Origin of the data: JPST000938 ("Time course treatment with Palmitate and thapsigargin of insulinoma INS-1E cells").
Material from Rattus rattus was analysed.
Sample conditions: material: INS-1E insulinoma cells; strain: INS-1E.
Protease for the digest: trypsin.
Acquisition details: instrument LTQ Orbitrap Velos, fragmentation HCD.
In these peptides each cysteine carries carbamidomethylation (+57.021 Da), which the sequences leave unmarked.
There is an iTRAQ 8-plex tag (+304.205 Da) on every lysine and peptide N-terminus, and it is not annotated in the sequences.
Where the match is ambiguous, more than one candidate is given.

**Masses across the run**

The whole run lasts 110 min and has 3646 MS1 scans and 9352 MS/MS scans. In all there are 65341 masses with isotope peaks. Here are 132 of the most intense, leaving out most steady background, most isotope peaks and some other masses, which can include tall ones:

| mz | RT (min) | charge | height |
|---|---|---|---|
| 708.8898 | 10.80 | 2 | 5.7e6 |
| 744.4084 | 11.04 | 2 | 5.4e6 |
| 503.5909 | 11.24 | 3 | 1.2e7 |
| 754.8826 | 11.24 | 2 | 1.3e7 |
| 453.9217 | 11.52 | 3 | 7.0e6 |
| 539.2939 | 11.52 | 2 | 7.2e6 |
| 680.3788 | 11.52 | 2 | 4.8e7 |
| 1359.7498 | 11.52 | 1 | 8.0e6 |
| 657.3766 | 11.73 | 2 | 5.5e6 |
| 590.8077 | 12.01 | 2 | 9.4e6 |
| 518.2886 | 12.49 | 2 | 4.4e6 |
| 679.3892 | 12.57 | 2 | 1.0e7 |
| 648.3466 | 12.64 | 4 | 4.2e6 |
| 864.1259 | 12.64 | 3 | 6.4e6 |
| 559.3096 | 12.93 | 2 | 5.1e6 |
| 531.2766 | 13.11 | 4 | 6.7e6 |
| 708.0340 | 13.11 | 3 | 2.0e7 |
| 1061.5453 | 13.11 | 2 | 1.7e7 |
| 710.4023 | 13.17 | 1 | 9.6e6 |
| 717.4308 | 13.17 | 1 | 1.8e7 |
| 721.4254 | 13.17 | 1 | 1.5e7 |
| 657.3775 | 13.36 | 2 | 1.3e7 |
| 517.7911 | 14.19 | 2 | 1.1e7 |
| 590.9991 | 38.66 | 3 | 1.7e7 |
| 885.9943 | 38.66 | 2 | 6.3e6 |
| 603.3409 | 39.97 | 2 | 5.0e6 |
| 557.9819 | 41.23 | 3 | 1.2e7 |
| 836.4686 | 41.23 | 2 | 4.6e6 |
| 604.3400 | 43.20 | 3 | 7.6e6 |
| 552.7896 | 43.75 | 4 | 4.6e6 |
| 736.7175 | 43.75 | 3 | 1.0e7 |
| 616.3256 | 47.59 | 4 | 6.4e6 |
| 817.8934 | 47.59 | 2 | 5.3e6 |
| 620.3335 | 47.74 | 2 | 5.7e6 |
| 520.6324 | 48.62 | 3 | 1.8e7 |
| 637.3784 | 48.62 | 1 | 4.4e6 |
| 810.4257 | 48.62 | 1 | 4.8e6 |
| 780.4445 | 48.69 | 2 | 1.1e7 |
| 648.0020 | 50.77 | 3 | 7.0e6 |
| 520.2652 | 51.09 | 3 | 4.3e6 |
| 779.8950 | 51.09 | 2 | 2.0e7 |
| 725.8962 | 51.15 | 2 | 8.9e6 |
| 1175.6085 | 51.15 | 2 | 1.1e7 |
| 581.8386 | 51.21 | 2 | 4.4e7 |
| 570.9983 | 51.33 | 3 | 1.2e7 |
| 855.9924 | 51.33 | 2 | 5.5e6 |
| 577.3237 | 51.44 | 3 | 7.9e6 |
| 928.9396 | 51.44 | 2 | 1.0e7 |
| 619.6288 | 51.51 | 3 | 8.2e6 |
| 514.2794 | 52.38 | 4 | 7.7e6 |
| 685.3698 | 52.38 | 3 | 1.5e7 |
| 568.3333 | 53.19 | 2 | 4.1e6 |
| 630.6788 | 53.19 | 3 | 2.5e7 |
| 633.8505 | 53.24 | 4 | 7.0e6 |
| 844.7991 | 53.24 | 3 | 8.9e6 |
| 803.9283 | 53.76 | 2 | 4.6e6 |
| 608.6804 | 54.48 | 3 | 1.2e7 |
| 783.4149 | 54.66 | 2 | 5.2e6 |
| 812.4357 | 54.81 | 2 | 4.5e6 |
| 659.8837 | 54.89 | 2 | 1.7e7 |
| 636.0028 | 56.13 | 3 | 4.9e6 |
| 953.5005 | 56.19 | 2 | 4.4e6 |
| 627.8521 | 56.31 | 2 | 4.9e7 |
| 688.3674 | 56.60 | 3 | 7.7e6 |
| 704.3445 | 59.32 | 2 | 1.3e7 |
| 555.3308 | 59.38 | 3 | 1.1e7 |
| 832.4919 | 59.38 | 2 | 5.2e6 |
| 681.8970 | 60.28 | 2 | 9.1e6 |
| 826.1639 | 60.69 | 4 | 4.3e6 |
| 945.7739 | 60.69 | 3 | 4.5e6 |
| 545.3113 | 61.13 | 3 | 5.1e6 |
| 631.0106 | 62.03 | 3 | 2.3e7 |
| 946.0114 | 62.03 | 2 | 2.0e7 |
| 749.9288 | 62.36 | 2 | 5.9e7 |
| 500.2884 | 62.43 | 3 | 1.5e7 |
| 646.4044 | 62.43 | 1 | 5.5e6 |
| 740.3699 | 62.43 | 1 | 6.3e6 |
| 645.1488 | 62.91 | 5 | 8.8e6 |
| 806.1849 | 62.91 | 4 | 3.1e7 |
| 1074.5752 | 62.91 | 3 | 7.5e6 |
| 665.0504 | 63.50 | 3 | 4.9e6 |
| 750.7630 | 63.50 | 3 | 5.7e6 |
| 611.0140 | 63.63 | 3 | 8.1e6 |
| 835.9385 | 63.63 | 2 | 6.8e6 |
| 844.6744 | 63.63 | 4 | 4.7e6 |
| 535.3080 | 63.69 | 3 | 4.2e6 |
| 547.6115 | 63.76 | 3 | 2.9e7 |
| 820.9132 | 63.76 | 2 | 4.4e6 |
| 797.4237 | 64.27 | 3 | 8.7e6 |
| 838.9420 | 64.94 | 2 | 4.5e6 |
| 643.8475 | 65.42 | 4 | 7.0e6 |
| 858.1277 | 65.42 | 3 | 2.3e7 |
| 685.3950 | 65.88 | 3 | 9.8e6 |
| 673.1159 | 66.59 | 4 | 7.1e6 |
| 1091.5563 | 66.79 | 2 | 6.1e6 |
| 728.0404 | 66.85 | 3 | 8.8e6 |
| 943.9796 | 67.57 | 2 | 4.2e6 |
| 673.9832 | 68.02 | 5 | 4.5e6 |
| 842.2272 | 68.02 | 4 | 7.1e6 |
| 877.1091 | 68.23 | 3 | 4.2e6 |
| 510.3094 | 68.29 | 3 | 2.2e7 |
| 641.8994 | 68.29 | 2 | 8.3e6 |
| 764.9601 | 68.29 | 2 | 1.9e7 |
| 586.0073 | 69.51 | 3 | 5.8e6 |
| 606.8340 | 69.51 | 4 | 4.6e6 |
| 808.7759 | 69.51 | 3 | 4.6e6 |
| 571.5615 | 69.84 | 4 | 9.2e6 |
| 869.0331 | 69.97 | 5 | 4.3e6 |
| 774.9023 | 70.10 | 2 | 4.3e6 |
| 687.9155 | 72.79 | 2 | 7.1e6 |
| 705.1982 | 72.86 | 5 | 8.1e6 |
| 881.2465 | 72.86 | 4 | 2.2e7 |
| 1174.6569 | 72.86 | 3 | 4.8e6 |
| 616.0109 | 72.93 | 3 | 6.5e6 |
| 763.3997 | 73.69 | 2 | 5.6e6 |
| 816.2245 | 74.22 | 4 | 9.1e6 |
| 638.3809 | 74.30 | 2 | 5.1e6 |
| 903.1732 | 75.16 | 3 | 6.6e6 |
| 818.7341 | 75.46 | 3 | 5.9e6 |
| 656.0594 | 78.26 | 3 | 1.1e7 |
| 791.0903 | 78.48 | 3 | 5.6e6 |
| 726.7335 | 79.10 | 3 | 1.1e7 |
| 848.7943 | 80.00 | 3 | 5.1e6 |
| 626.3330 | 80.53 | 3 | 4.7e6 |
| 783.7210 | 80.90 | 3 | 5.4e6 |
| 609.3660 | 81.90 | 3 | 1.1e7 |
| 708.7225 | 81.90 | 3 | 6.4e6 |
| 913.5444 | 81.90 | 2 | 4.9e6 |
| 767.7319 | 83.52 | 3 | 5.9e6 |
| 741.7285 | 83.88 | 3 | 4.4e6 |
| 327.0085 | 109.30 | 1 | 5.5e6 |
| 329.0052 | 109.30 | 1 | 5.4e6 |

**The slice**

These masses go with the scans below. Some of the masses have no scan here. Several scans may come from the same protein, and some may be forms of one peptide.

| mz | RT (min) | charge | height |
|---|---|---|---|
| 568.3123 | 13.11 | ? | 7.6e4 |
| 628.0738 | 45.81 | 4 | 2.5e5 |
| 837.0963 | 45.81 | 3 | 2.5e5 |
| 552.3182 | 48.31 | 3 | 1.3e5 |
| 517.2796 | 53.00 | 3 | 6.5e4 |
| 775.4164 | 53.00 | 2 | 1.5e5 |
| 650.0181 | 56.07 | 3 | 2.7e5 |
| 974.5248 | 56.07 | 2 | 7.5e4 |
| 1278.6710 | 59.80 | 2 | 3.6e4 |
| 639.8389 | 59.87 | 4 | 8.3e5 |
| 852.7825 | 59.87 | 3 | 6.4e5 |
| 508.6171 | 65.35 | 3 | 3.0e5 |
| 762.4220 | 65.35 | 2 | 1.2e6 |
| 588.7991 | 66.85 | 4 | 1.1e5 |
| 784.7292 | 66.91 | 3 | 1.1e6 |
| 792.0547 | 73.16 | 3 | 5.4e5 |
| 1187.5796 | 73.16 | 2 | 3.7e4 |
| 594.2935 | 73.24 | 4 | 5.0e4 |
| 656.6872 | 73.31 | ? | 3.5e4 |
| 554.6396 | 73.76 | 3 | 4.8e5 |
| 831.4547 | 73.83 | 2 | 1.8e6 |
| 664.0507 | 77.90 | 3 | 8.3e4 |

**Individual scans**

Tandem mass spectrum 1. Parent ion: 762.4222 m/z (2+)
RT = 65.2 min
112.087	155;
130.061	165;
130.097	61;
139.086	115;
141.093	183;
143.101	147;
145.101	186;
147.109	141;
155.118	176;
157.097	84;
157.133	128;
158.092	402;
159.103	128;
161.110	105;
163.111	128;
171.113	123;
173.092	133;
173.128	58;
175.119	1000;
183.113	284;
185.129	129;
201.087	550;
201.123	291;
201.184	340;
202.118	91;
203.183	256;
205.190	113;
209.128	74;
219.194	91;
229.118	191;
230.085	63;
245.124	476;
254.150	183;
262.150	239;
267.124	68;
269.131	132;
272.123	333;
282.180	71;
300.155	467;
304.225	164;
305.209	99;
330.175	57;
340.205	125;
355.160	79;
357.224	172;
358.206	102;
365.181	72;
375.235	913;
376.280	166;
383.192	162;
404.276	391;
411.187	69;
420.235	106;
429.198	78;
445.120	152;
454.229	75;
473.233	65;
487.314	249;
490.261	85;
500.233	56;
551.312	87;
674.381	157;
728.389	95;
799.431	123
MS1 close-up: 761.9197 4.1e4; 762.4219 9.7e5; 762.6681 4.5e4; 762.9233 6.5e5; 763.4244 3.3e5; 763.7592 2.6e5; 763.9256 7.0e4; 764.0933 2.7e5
Assignment: VM[Oxidation]VAEALDISR (secure)
Source protein: Succinate--CoA ligase [GDP-forming] subunit beta, mitochondrial (Suclg2, A0A8I6AHY6, Rattus norvegicus)
Interpreted peaks: 175.119 is y1, 262.150 is y2, 375.235 is y3, 490.261 is y4, 674.381 is y6, 404.276 is b1, 551.312 is b2, 158.092 is y1-17, 245.124 is y2-17, 357.224 is y3-18, 358.206 is y3-17, 473.233 is y4-17, 487.314 is b2-64, 272.123 is internal-AEA, 300.155 is internal-VAE, 429.198 is internal-EALD, 112.087 is immonium R-17, 305.209 is cleaved tag

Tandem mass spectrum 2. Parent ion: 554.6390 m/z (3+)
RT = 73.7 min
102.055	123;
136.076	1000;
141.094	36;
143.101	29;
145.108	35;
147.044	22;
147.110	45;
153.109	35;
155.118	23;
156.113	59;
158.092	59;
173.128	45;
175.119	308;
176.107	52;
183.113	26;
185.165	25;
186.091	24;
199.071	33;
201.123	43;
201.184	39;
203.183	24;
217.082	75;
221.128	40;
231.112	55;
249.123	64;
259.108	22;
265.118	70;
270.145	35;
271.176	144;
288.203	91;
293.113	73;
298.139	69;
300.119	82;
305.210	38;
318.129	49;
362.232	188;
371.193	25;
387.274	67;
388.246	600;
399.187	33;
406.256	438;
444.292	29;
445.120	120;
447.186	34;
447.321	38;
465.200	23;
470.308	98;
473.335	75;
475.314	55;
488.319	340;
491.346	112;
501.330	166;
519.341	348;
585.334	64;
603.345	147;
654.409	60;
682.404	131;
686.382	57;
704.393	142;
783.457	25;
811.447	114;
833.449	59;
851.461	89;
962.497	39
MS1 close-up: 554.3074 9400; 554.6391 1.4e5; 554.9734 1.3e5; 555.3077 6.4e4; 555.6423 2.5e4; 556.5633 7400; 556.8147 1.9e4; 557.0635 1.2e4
Assignment: TIYEFTDTVIR (secure)
Source protein: [Pyruvate dehydrogenase (acetyl-transferring)] kinase isozyme 1, mitochondrial (Pdk1, Q63065, Rattus norvegicus)
Interpreted peaks: 175.119 is y1, 288.203 is y2, 387.274 is y3, 488.319 is y4, 603.345 is y5, 704.393 is y6, 851.461 is y7, 406.256 is b1, 519.341 is b2, 682.404 is b3, 811.447 is b4, 158.092 is y1-17, 271.176 is y2-17, 470.308 is y4-18, 585.334 is y5-18, 686.382 is y6-18, 833.449 is y7-18, 962.497 is y8-18, 501.330 is b2-18, 491.346 is a2, 654.409 is a3, 783.457 is a4, 173.128 is internal-TV-28, 183.113 is internal-TV-18, 199.071 is internal-TD-18, 201.123 is internal-TV, 217.082 is internal-TD, 221.128 is internal-FT-28, 231.112 is internal-FT-18, 249.123 is internal-FT, 265.118 is internal-YE-28, 293.113 is internal-YE, 300.119 is internal-TDT-18, 318.129 is internal-TDT, 465.200 is internal-FTDT, 102.055 is immonium E, 136.076 is immonium Y, 305.210 is cleaved tag

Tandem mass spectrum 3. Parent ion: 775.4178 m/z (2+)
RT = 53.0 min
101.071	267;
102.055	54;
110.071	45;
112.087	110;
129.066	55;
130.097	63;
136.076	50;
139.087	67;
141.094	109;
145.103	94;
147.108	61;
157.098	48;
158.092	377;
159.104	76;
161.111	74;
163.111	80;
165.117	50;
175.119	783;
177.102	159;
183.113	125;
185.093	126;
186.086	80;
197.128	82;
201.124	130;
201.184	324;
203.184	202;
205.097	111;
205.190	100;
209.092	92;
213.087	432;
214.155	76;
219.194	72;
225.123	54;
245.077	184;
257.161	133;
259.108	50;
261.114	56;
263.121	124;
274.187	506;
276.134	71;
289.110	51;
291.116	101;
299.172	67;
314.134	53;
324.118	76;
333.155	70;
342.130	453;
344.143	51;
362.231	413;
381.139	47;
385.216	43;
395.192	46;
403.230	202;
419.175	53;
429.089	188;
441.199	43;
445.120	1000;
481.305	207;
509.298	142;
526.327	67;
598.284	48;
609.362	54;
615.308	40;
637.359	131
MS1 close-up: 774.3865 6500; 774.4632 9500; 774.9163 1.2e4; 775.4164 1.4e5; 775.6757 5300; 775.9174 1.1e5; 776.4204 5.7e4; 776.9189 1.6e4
Assignment: GFQLGQPDEVR (secure)
Source protein: Nucleolar protein 4 (Nol4, D4A3P4, Rattus norvegicus)
Interpreted peaks: 175.119 is y1, 274.187 is y2, 403.230 is y3, 615.308 is y5, 362.231 is b1, 509.298 is b2, 637.359 is b3, 158.092 is y1-17, 257.161 is y2-17, 385.216 is y3-18, 598.284 is y5-17, 481.305 is a2, 609.362 is a3, 299.172 is internal-QLG, 324.118 is internal-PDE-18, 342.130 is internal-PDE, 344.143 is internal-DEV, 441.199 is internal-PDEV, 101.071 is immonium Q, 102.055 is immonium E, 112.087 is immonium R-17

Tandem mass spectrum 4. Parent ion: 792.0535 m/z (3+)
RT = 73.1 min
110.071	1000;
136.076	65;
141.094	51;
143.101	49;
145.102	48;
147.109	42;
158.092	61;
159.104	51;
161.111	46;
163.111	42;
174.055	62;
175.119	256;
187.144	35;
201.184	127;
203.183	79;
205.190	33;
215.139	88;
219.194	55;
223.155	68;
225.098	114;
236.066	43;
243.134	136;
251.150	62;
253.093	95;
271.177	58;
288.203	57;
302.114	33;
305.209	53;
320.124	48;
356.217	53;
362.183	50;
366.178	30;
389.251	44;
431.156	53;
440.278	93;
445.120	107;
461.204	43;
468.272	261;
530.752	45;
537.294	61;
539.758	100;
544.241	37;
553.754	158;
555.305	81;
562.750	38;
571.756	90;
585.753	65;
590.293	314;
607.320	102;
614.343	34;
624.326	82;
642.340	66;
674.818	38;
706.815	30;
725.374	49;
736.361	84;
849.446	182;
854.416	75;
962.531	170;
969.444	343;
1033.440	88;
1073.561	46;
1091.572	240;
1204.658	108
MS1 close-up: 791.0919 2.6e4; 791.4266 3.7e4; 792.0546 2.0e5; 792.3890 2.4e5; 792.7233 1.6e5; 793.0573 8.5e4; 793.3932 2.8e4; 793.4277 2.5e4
Assignment: YSSM[Oxidation]EDHLEILEW[Dioxidation]TLR (probable)
Source protein: DNA polymerase delta subunit 2 (Pold2, Q6AXY4, Rattus norvegicus)
Interpreted peaks: 175.119 is y1, 288.203 is y2, 389.251 is y3, 607.320 is y4, 736.361 is y5, 849.446 is y6, 962.531 is y7, 1091.572 is y8, 1204.658 is y9, 468.272 is b1, 555.305 is b2, 642.340 is b3, 1033.440 is b6, 585.753 is b7^2, 706.815 is b9^2, 158.092 is y1-17, 271.177 is y2-17, 590.293 is y4-17, 1073.561 is y8-18, 537.294 is b2-18, 624.326 is b3-18, 725.374 is b4-64, 854.416 is b5-64, 969.444 is b6-64, 440.278 is a1, 614.343 is a3, 187.144 is internal-TL-28, 215.139 is internal-TL, 223.155 is internal-HL-28, 225.098 is internal-DH-28, 243.134 is internal-LE, 251.150 is internal-HL, 253.093 is internal-DH, 302.114 is internal-W[Dioxidation]T-18, 320.124 is internal-W[Dioxidation]T, 356.217 is internal-LEI, 366.178 is internal-DHL, 461.204 is internal-LEW[Dioxidation], 110.071 is immonium H, 136.076 is immonium Y, 305.209 is cleaved tag

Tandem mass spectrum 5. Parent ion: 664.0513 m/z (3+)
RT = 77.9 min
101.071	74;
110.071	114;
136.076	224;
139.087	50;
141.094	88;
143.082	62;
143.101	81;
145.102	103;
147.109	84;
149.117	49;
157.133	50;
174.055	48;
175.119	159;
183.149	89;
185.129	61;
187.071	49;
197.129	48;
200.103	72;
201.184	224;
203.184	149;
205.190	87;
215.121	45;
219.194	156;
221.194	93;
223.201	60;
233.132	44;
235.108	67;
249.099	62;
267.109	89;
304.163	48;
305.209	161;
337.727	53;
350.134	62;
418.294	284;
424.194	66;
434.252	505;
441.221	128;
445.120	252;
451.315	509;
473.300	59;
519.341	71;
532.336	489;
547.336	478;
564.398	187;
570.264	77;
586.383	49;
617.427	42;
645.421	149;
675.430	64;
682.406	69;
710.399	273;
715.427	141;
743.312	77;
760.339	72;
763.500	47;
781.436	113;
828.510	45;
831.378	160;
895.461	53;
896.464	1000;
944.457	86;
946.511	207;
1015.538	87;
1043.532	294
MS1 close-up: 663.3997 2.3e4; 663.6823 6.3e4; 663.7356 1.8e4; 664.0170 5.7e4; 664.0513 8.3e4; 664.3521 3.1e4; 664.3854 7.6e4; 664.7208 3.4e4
Assignment: ELYADFIAAQIK (secure)
Source protein: Transformation/transcription domain-associated protein (Trrap, A0ABK0M266, Rattus norvegicus)
Interpreted peaks: 451.315 is y1, 564.398 is y2, 763.500 is y4, 434.252 is b1, 547.336 is b2, 710.399 is b3, 781.436 is b4, 896.464 is b5, 1043.532 is b6, 675.430 is y3-17, 519.341 is a2, 682.406 is a3, 1015.538 is a6, 143.082 is internal-AA, 157.133 is internal-IA-28, 185.129 is internal-IA, 187.071 is internal-AD, 200.103 is internal-AQ, 235.108 is internal-YA, 350.134 is internal-YAD, 101.071 is immonium Q, 136.076 is immonium Y, 305.209 is cleaved tag

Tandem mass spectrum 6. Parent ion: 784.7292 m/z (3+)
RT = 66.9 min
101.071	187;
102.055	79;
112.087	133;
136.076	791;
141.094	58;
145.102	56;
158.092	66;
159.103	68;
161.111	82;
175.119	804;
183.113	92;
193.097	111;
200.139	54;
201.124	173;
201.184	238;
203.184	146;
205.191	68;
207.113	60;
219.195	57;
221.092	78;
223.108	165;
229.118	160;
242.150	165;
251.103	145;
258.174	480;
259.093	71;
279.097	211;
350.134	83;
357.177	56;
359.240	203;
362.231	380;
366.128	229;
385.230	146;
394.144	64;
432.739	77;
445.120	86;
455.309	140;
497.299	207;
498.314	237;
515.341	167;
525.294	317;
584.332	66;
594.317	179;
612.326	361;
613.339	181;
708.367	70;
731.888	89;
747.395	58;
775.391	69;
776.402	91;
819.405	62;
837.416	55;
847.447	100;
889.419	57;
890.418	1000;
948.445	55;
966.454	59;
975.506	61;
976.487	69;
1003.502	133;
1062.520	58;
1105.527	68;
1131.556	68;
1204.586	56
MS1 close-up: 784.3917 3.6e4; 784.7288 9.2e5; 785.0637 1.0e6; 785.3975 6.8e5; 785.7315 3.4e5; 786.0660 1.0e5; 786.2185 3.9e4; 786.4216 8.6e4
Assignment: GYSYDLQVEEAYDLARR (secure)
Source protein: Proteasome subunit beta type-5 (Psmb5, P28075, Rattus norvegicus)
Interpreted peaks: 175.119 is y1, 515.341 is y4, 258.174 is y4^2, 432.739 is y7^2, 731.888 is y12^2, 362.231 is b1, 525.294 is b2, 612.326 is b3, 775.391 is b4, 890.418 is b5, 1003.502 is b6, 1131.556 is b7, 158.092 is y1-17, 385.230 is y3-17, 498.314 is y4-17, 613.339 is y5-17, 776.402 is y6-17, 847.447 is y7-17, 975.506 is y8-18, 976.487 is y8-17, 1105.527 is y9-17, 1204.586 is y10-17, 594.317 is b3-18, 497.299 is a2, 584.332 is a3, 747.395 is a4, 201.124 is internal-DL-28, 223.108 is internal-YS-28, 229.118 is internal-DL, 242.150 is internal-LQ, 251.103 is internal-YS, 259.093 is internal-EE, 279.097 is internal-YD, 350.134 is internal-AYD, 357.177 is internal-DLQ, 366.128 is internal-SYD, 101.071 is immonium Q, 102.055 is immonium E, 112.087 is immonium R-17, 136.076 is immonium Y

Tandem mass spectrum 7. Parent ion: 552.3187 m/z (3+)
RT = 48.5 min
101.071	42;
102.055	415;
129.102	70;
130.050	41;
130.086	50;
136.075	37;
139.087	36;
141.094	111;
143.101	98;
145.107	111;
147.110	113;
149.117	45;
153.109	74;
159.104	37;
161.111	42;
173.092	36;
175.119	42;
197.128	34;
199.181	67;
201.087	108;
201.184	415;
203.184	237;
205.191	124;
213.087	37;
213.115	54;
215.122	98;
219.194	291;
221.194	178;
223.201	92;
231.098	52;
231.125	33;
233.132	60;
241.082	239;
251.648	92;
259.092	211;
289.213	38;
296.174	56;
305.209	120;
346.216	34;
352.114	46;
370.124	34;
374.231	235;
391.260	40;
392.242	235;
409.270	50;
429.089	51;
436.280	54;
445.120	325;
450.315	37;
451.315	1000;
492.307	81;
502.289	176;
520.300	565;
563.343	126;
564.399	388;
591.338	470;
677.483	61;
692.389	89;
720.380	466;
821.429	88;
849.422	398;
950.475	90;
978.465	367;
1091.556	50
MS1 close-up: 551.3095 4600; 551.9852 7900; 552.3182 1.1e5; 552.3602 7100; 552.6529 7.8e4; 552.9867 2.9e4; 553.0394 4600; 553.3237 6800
Assignment: SQAEEELIK (secure)
Source protein: Leucine rich repeat containing 45 (Lrrc45, A0A0G2K878, Rattus norvegicus)
Interpreted peaks: 451.315 is y1, 564.399 is y2, 677.483 is y3, 392.242 is b1, 520.300 is b2, 591.338 is b3, 720.380 is b4, 849.422 is b5, 978.465 is b6, 1091.556 is b7, 502.289 is b2-18, 492.307 is a2, 563.343 is a3, 692.389 is a4, 821.429 is a5, 950.475 is a6, 173.092 is internal-AE-28, 201.087 is internal-AE, 231.098 is internal-EE-28, 241.082 is internal-EE-18, 259.092 is internal-EE, 101.071 is immonium Q, 102.055 is immonium E, 305.209 is cleaved tag

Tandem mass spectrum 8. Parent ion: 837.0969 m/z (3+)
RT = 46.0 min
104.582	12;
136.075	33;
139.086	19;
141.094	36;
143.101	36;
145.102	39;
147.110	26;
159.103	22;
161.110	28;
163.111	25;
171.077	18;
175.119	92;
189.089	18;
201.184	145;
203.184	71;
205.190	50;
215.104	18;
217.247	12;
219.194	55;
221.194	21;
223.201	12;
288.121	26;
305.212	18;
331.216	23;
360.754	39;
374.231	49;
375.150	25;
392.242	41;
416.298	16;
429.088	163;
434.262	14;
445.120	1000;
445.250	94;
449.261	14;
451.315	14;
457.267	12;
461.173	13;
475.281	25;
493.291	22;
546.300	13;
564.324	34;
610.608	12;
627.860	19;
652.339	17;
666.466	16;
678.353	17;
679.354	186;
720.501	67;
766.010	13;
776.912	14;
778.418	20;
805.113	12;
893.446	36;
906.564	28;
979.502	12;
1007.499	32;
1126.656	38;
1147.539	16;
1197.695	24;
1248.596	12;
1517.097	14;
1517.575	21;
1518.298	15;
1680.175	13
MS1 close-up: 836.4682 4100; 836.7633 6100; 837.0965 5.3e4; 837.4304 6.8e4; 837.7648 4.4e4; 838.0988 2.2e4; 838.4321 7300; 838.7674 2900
Assignment: STADVDGGASM[Oxidation]AGYADLKR (secure)
Source protein: Ccdc126 protein (Ccdc126, F7ERE0, Rattus norvegicus)
Interpreted peaks: 175.119 is y1, 720.501 is y3, 360.754 is y3^2, 906.564 is y5, 1126.656 is y7, 1197.695 is y8, 392.242 is b1, 493.291 is b2, 564.324 is b3, 679.354 is b4, 778.418 is b5, 893.446 is b6, 1007.499 is b8, 475.281 is b2-18, 1147.539 is b10-18, 1248.596 is b11-64, 979.502 is a8, 288.121 is internal-TAD, 136.075 is immonium Y, 305.212 is cleaved tag

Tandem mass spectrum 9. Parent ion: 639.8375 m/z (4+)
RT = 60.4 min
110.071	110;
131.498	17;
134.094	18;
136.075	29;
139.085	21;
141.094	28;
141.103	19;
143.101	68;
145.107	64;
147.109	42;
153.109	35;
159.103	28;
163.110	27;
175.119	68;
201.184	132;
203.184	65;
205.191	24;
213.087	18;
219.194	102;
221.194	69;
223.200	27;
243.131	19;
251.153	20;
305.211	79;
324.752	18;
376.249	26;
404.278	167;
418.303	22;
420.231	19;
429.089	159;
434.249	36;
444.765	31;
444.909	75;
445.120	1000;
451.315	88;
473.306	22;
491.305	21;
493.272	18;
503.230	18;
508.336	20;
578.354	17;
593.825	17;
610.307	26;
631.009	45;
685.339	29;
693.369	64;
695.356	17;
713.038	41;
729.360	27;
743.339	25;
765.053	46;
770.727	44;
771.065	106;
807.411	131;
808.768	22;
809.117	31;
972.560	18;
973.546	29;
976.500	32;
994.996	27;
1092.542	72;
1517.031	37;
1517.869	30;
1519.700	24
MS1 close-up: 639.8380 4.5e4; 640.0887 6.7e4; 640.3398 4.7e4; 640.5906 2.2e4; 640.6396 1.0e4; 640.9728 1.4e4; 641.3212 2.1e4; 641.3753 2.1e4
Assignment: VSSDNVADLHDKYTSSIP (probable)
Source protein: Proteasome subunit beta type-5 (Psmb5, P28075, Rattus norvegicus)
Interpreted peaks: 404.278 is b1, 491.305 is b2, 693.369 is b4, 807.411 is b5, 1092.542 is b8, 729.360 is b11^2, 110.071 is immonium H, 136.075 is immonium Y, 305.211 is cleaved tag

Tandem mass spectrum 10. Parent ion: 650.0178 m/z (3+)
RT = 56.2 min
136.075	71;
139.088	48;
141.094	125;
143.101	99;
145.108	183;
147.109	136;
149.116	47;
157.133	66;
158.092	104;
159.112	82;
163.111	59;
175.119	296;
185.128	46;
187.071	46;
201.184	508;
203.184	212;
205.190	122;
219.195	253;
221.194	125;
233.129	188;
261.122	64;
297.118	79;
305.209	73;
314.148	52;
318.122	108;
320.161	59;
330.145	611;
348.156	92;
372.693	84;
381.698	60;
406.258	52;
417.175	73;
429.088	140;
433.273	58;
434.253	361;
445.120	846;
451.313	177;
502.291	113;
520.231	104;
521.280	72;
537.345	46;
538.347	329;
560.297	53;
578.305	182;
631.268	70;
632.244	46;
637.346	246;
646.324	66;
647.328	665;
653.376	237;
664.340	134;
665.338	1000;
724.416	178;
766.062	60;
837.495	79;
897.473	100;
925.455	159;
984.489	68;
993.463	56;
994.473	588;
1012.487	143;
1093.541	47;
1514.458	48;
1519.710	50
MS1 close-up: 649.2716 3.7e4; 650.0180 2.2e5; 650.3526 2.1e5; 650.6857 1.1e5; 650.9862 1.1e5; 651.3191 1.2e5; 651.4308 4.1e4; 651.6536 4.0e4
Assignment: ESGSPYSVLADSK (secure)
Source protein: Zinc finger protein 652 (Znf652, A1L1J6, Rattus norvegicus)
Interpreted peaks: 451.313 is y1, 538.347 is y2, 653.376 is y3, 724.416 is y4, 837.495 is y5, 434.253 is b1, 521.280 is b2, 578.305 is b3, 665.338 is b4, 925.455 is b6, 1012.487 is b7, 560.297 is b3-18, 647.328 is b4-18, 994.473 is b7-18, 1093.541 is b8-18, 406.258 is a1, 637.346 is a4, 984.489 is a7, 157.133 is internal-LA-28, 185.128 is internal-LA, 187.071 is internal-AD, 233.129 is internal-PY-28, 261.122 is internal-PY, 330.145 is internal-SPY-18, 348.156 is internal-SPY, 136.075 is immonium Y, 305.209 is cleaved tag

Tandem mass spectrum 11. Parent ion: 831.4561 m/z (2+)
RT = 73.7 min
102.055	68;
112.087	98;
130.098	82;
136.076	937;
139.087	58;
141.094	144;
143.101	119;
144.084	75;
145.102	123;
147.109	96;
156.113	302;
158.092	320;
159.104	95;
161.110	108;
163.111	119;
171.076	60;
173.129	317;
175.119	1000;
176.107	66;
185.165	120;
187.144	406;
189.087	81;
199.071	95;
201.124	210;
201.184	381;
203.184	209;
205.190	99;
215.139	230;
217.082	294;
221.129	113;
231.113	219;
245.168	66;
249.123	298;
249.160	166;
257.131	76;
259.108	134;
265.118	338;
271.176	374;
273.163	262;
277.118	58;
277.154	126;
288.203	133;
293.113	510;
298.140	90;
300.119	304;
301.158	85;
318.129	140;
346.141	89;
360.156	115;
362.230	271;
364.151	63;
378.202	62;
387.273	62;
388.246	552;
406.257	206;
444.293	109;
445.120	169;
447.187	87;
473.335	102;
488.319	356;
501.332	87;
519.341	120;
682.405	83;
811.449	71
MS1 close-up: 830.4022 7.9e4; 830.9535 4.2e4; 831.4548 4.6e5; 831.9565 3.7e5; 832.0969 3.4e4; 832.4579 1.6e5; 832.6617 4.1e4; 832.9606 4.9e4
Same neutral mass as scan 2, at another charge and at about the same time. The peaks in common include scan 2's b1, b2, b3, b4, y1, y2, y3 and y4.
Assignment: TIYEFTDTVIR (secure)
Source protein: [Pyruvate dehydrogenase (acetyl-transferring)] kinase isozyme 1, mitochondrial (Pdk1, Q63065, Rattus norvegicus)
Interpreted peaks: 175.119 is y1, 288.203 is y2, 387.273 is y3, 488.319 is y4, 406.257 is b1, 519.341 is b2, 682.405 is b3, 811.449 is b4, 158.092 is y1-17, 271.176 is y2-17, 501.332 is b2-18, 300.119 is internal-TDT-18, 318.129 is internal-TDT, 346.141 is internal-FTD-18, 364.151 is internal-FTD, 102.055 is immonium E, 112.087 is immonium R-17, 136.076 is immonium Y

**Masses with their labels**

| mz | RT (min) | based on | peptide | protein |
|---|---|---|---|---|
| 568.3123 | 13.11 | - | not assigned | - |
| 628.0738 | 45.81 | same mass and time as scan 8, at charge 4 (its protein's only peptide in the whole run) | STADVDGGASM[Oxidation]AGYADLKR | Ccdc126 (rests on one peptide) |
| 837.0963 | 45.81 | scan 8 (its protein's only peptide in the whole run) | STADVDGGASM[Oxidation]AGYADLKR | Ccdc126 (rests on one peptide) |
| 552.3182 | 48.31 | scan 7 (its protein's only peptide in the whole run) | SQAEEELIK | Lrrc45 (rests on one peptide) |
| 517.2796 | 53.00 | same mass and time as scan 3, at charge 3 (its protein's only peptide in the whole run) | GFQLGQPDEVR | Nol4 (rests on one peptide) |
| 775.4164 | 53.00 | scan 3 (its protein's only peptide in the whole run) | GFQLGQPDEVR | Nol4 (rests on one peptide) |
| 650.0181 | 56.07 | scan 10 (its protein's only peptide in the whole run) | ESGSPYSVLADSK | Znf652 (rests on one peptide) |
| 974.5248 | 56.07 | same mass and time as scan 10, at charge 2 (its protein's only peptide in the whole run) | ESGSPYSVLADSK | Znf652 (rests on one peptide) |
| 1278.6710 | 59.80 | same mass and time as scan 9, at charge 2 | VSSDNVADLHDKYTSSIP | Psmb5 |
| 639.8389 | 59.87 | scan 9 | VSSDNVADLHDKYTSSIP | Psmb5 |
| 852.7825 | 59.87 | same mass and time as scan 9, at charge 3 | VSSDNVADLHDKYTSSIP | Psmb5 |
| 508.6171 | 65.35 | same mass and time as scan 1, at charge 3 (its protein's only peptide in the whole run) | VM[Oxidation]VAEALDISR | Suclg2 (rests on one peptide) |
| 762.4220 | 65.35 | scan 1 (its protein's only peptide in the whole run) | VM[Oxidation]VAEALDISR | Suclg2 (rests on one peptide) |
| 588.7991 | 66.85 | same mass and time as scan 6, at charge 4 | GYSYDLQVEEAYDLARR | Psmb5 |
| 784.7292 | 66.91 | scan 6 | GYSYDLQVEEAYDLARR | Psmb5 |
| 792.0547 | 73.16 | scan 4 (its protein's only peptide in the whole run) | YSSM[Oxidation]EDHLEILEW[Dioxidation]TLR | Pold2 (rests on one peptide) |
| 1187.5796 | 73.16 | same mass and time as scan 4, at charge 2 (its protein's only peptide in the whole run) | YSSM[Oxidation]EDHLEILEW[Dioxidation]TLR | Pold2 (rests on one peptide) |
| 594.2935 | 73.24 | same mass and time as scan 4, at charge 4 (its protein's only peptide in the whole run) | YSSM[Oxidation]EDHLEILEW[Dioxidation]TLR | Pold2 (rests on one peptide) |
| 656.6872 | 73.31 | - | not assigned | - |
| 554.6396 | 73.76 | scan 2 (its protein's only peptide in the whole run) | TIYEFTDTVIR | Pdk1 (rests on one peptide) |
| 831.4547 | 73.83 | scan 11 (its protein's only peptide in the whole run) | TIYEFTDTVIR | Pdk1 (rests on one peptide) |
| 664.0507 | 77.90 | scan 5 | ELYADFIAAQIK | Trrap |

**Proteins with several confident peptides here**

- Scans 6 and 9: 2 peptides of Proteasome subunit beta type-5 (Psmb5, P28075, Rattus norvegicus). These scans cover residues 201-217 and 246-263 of its 263 residues.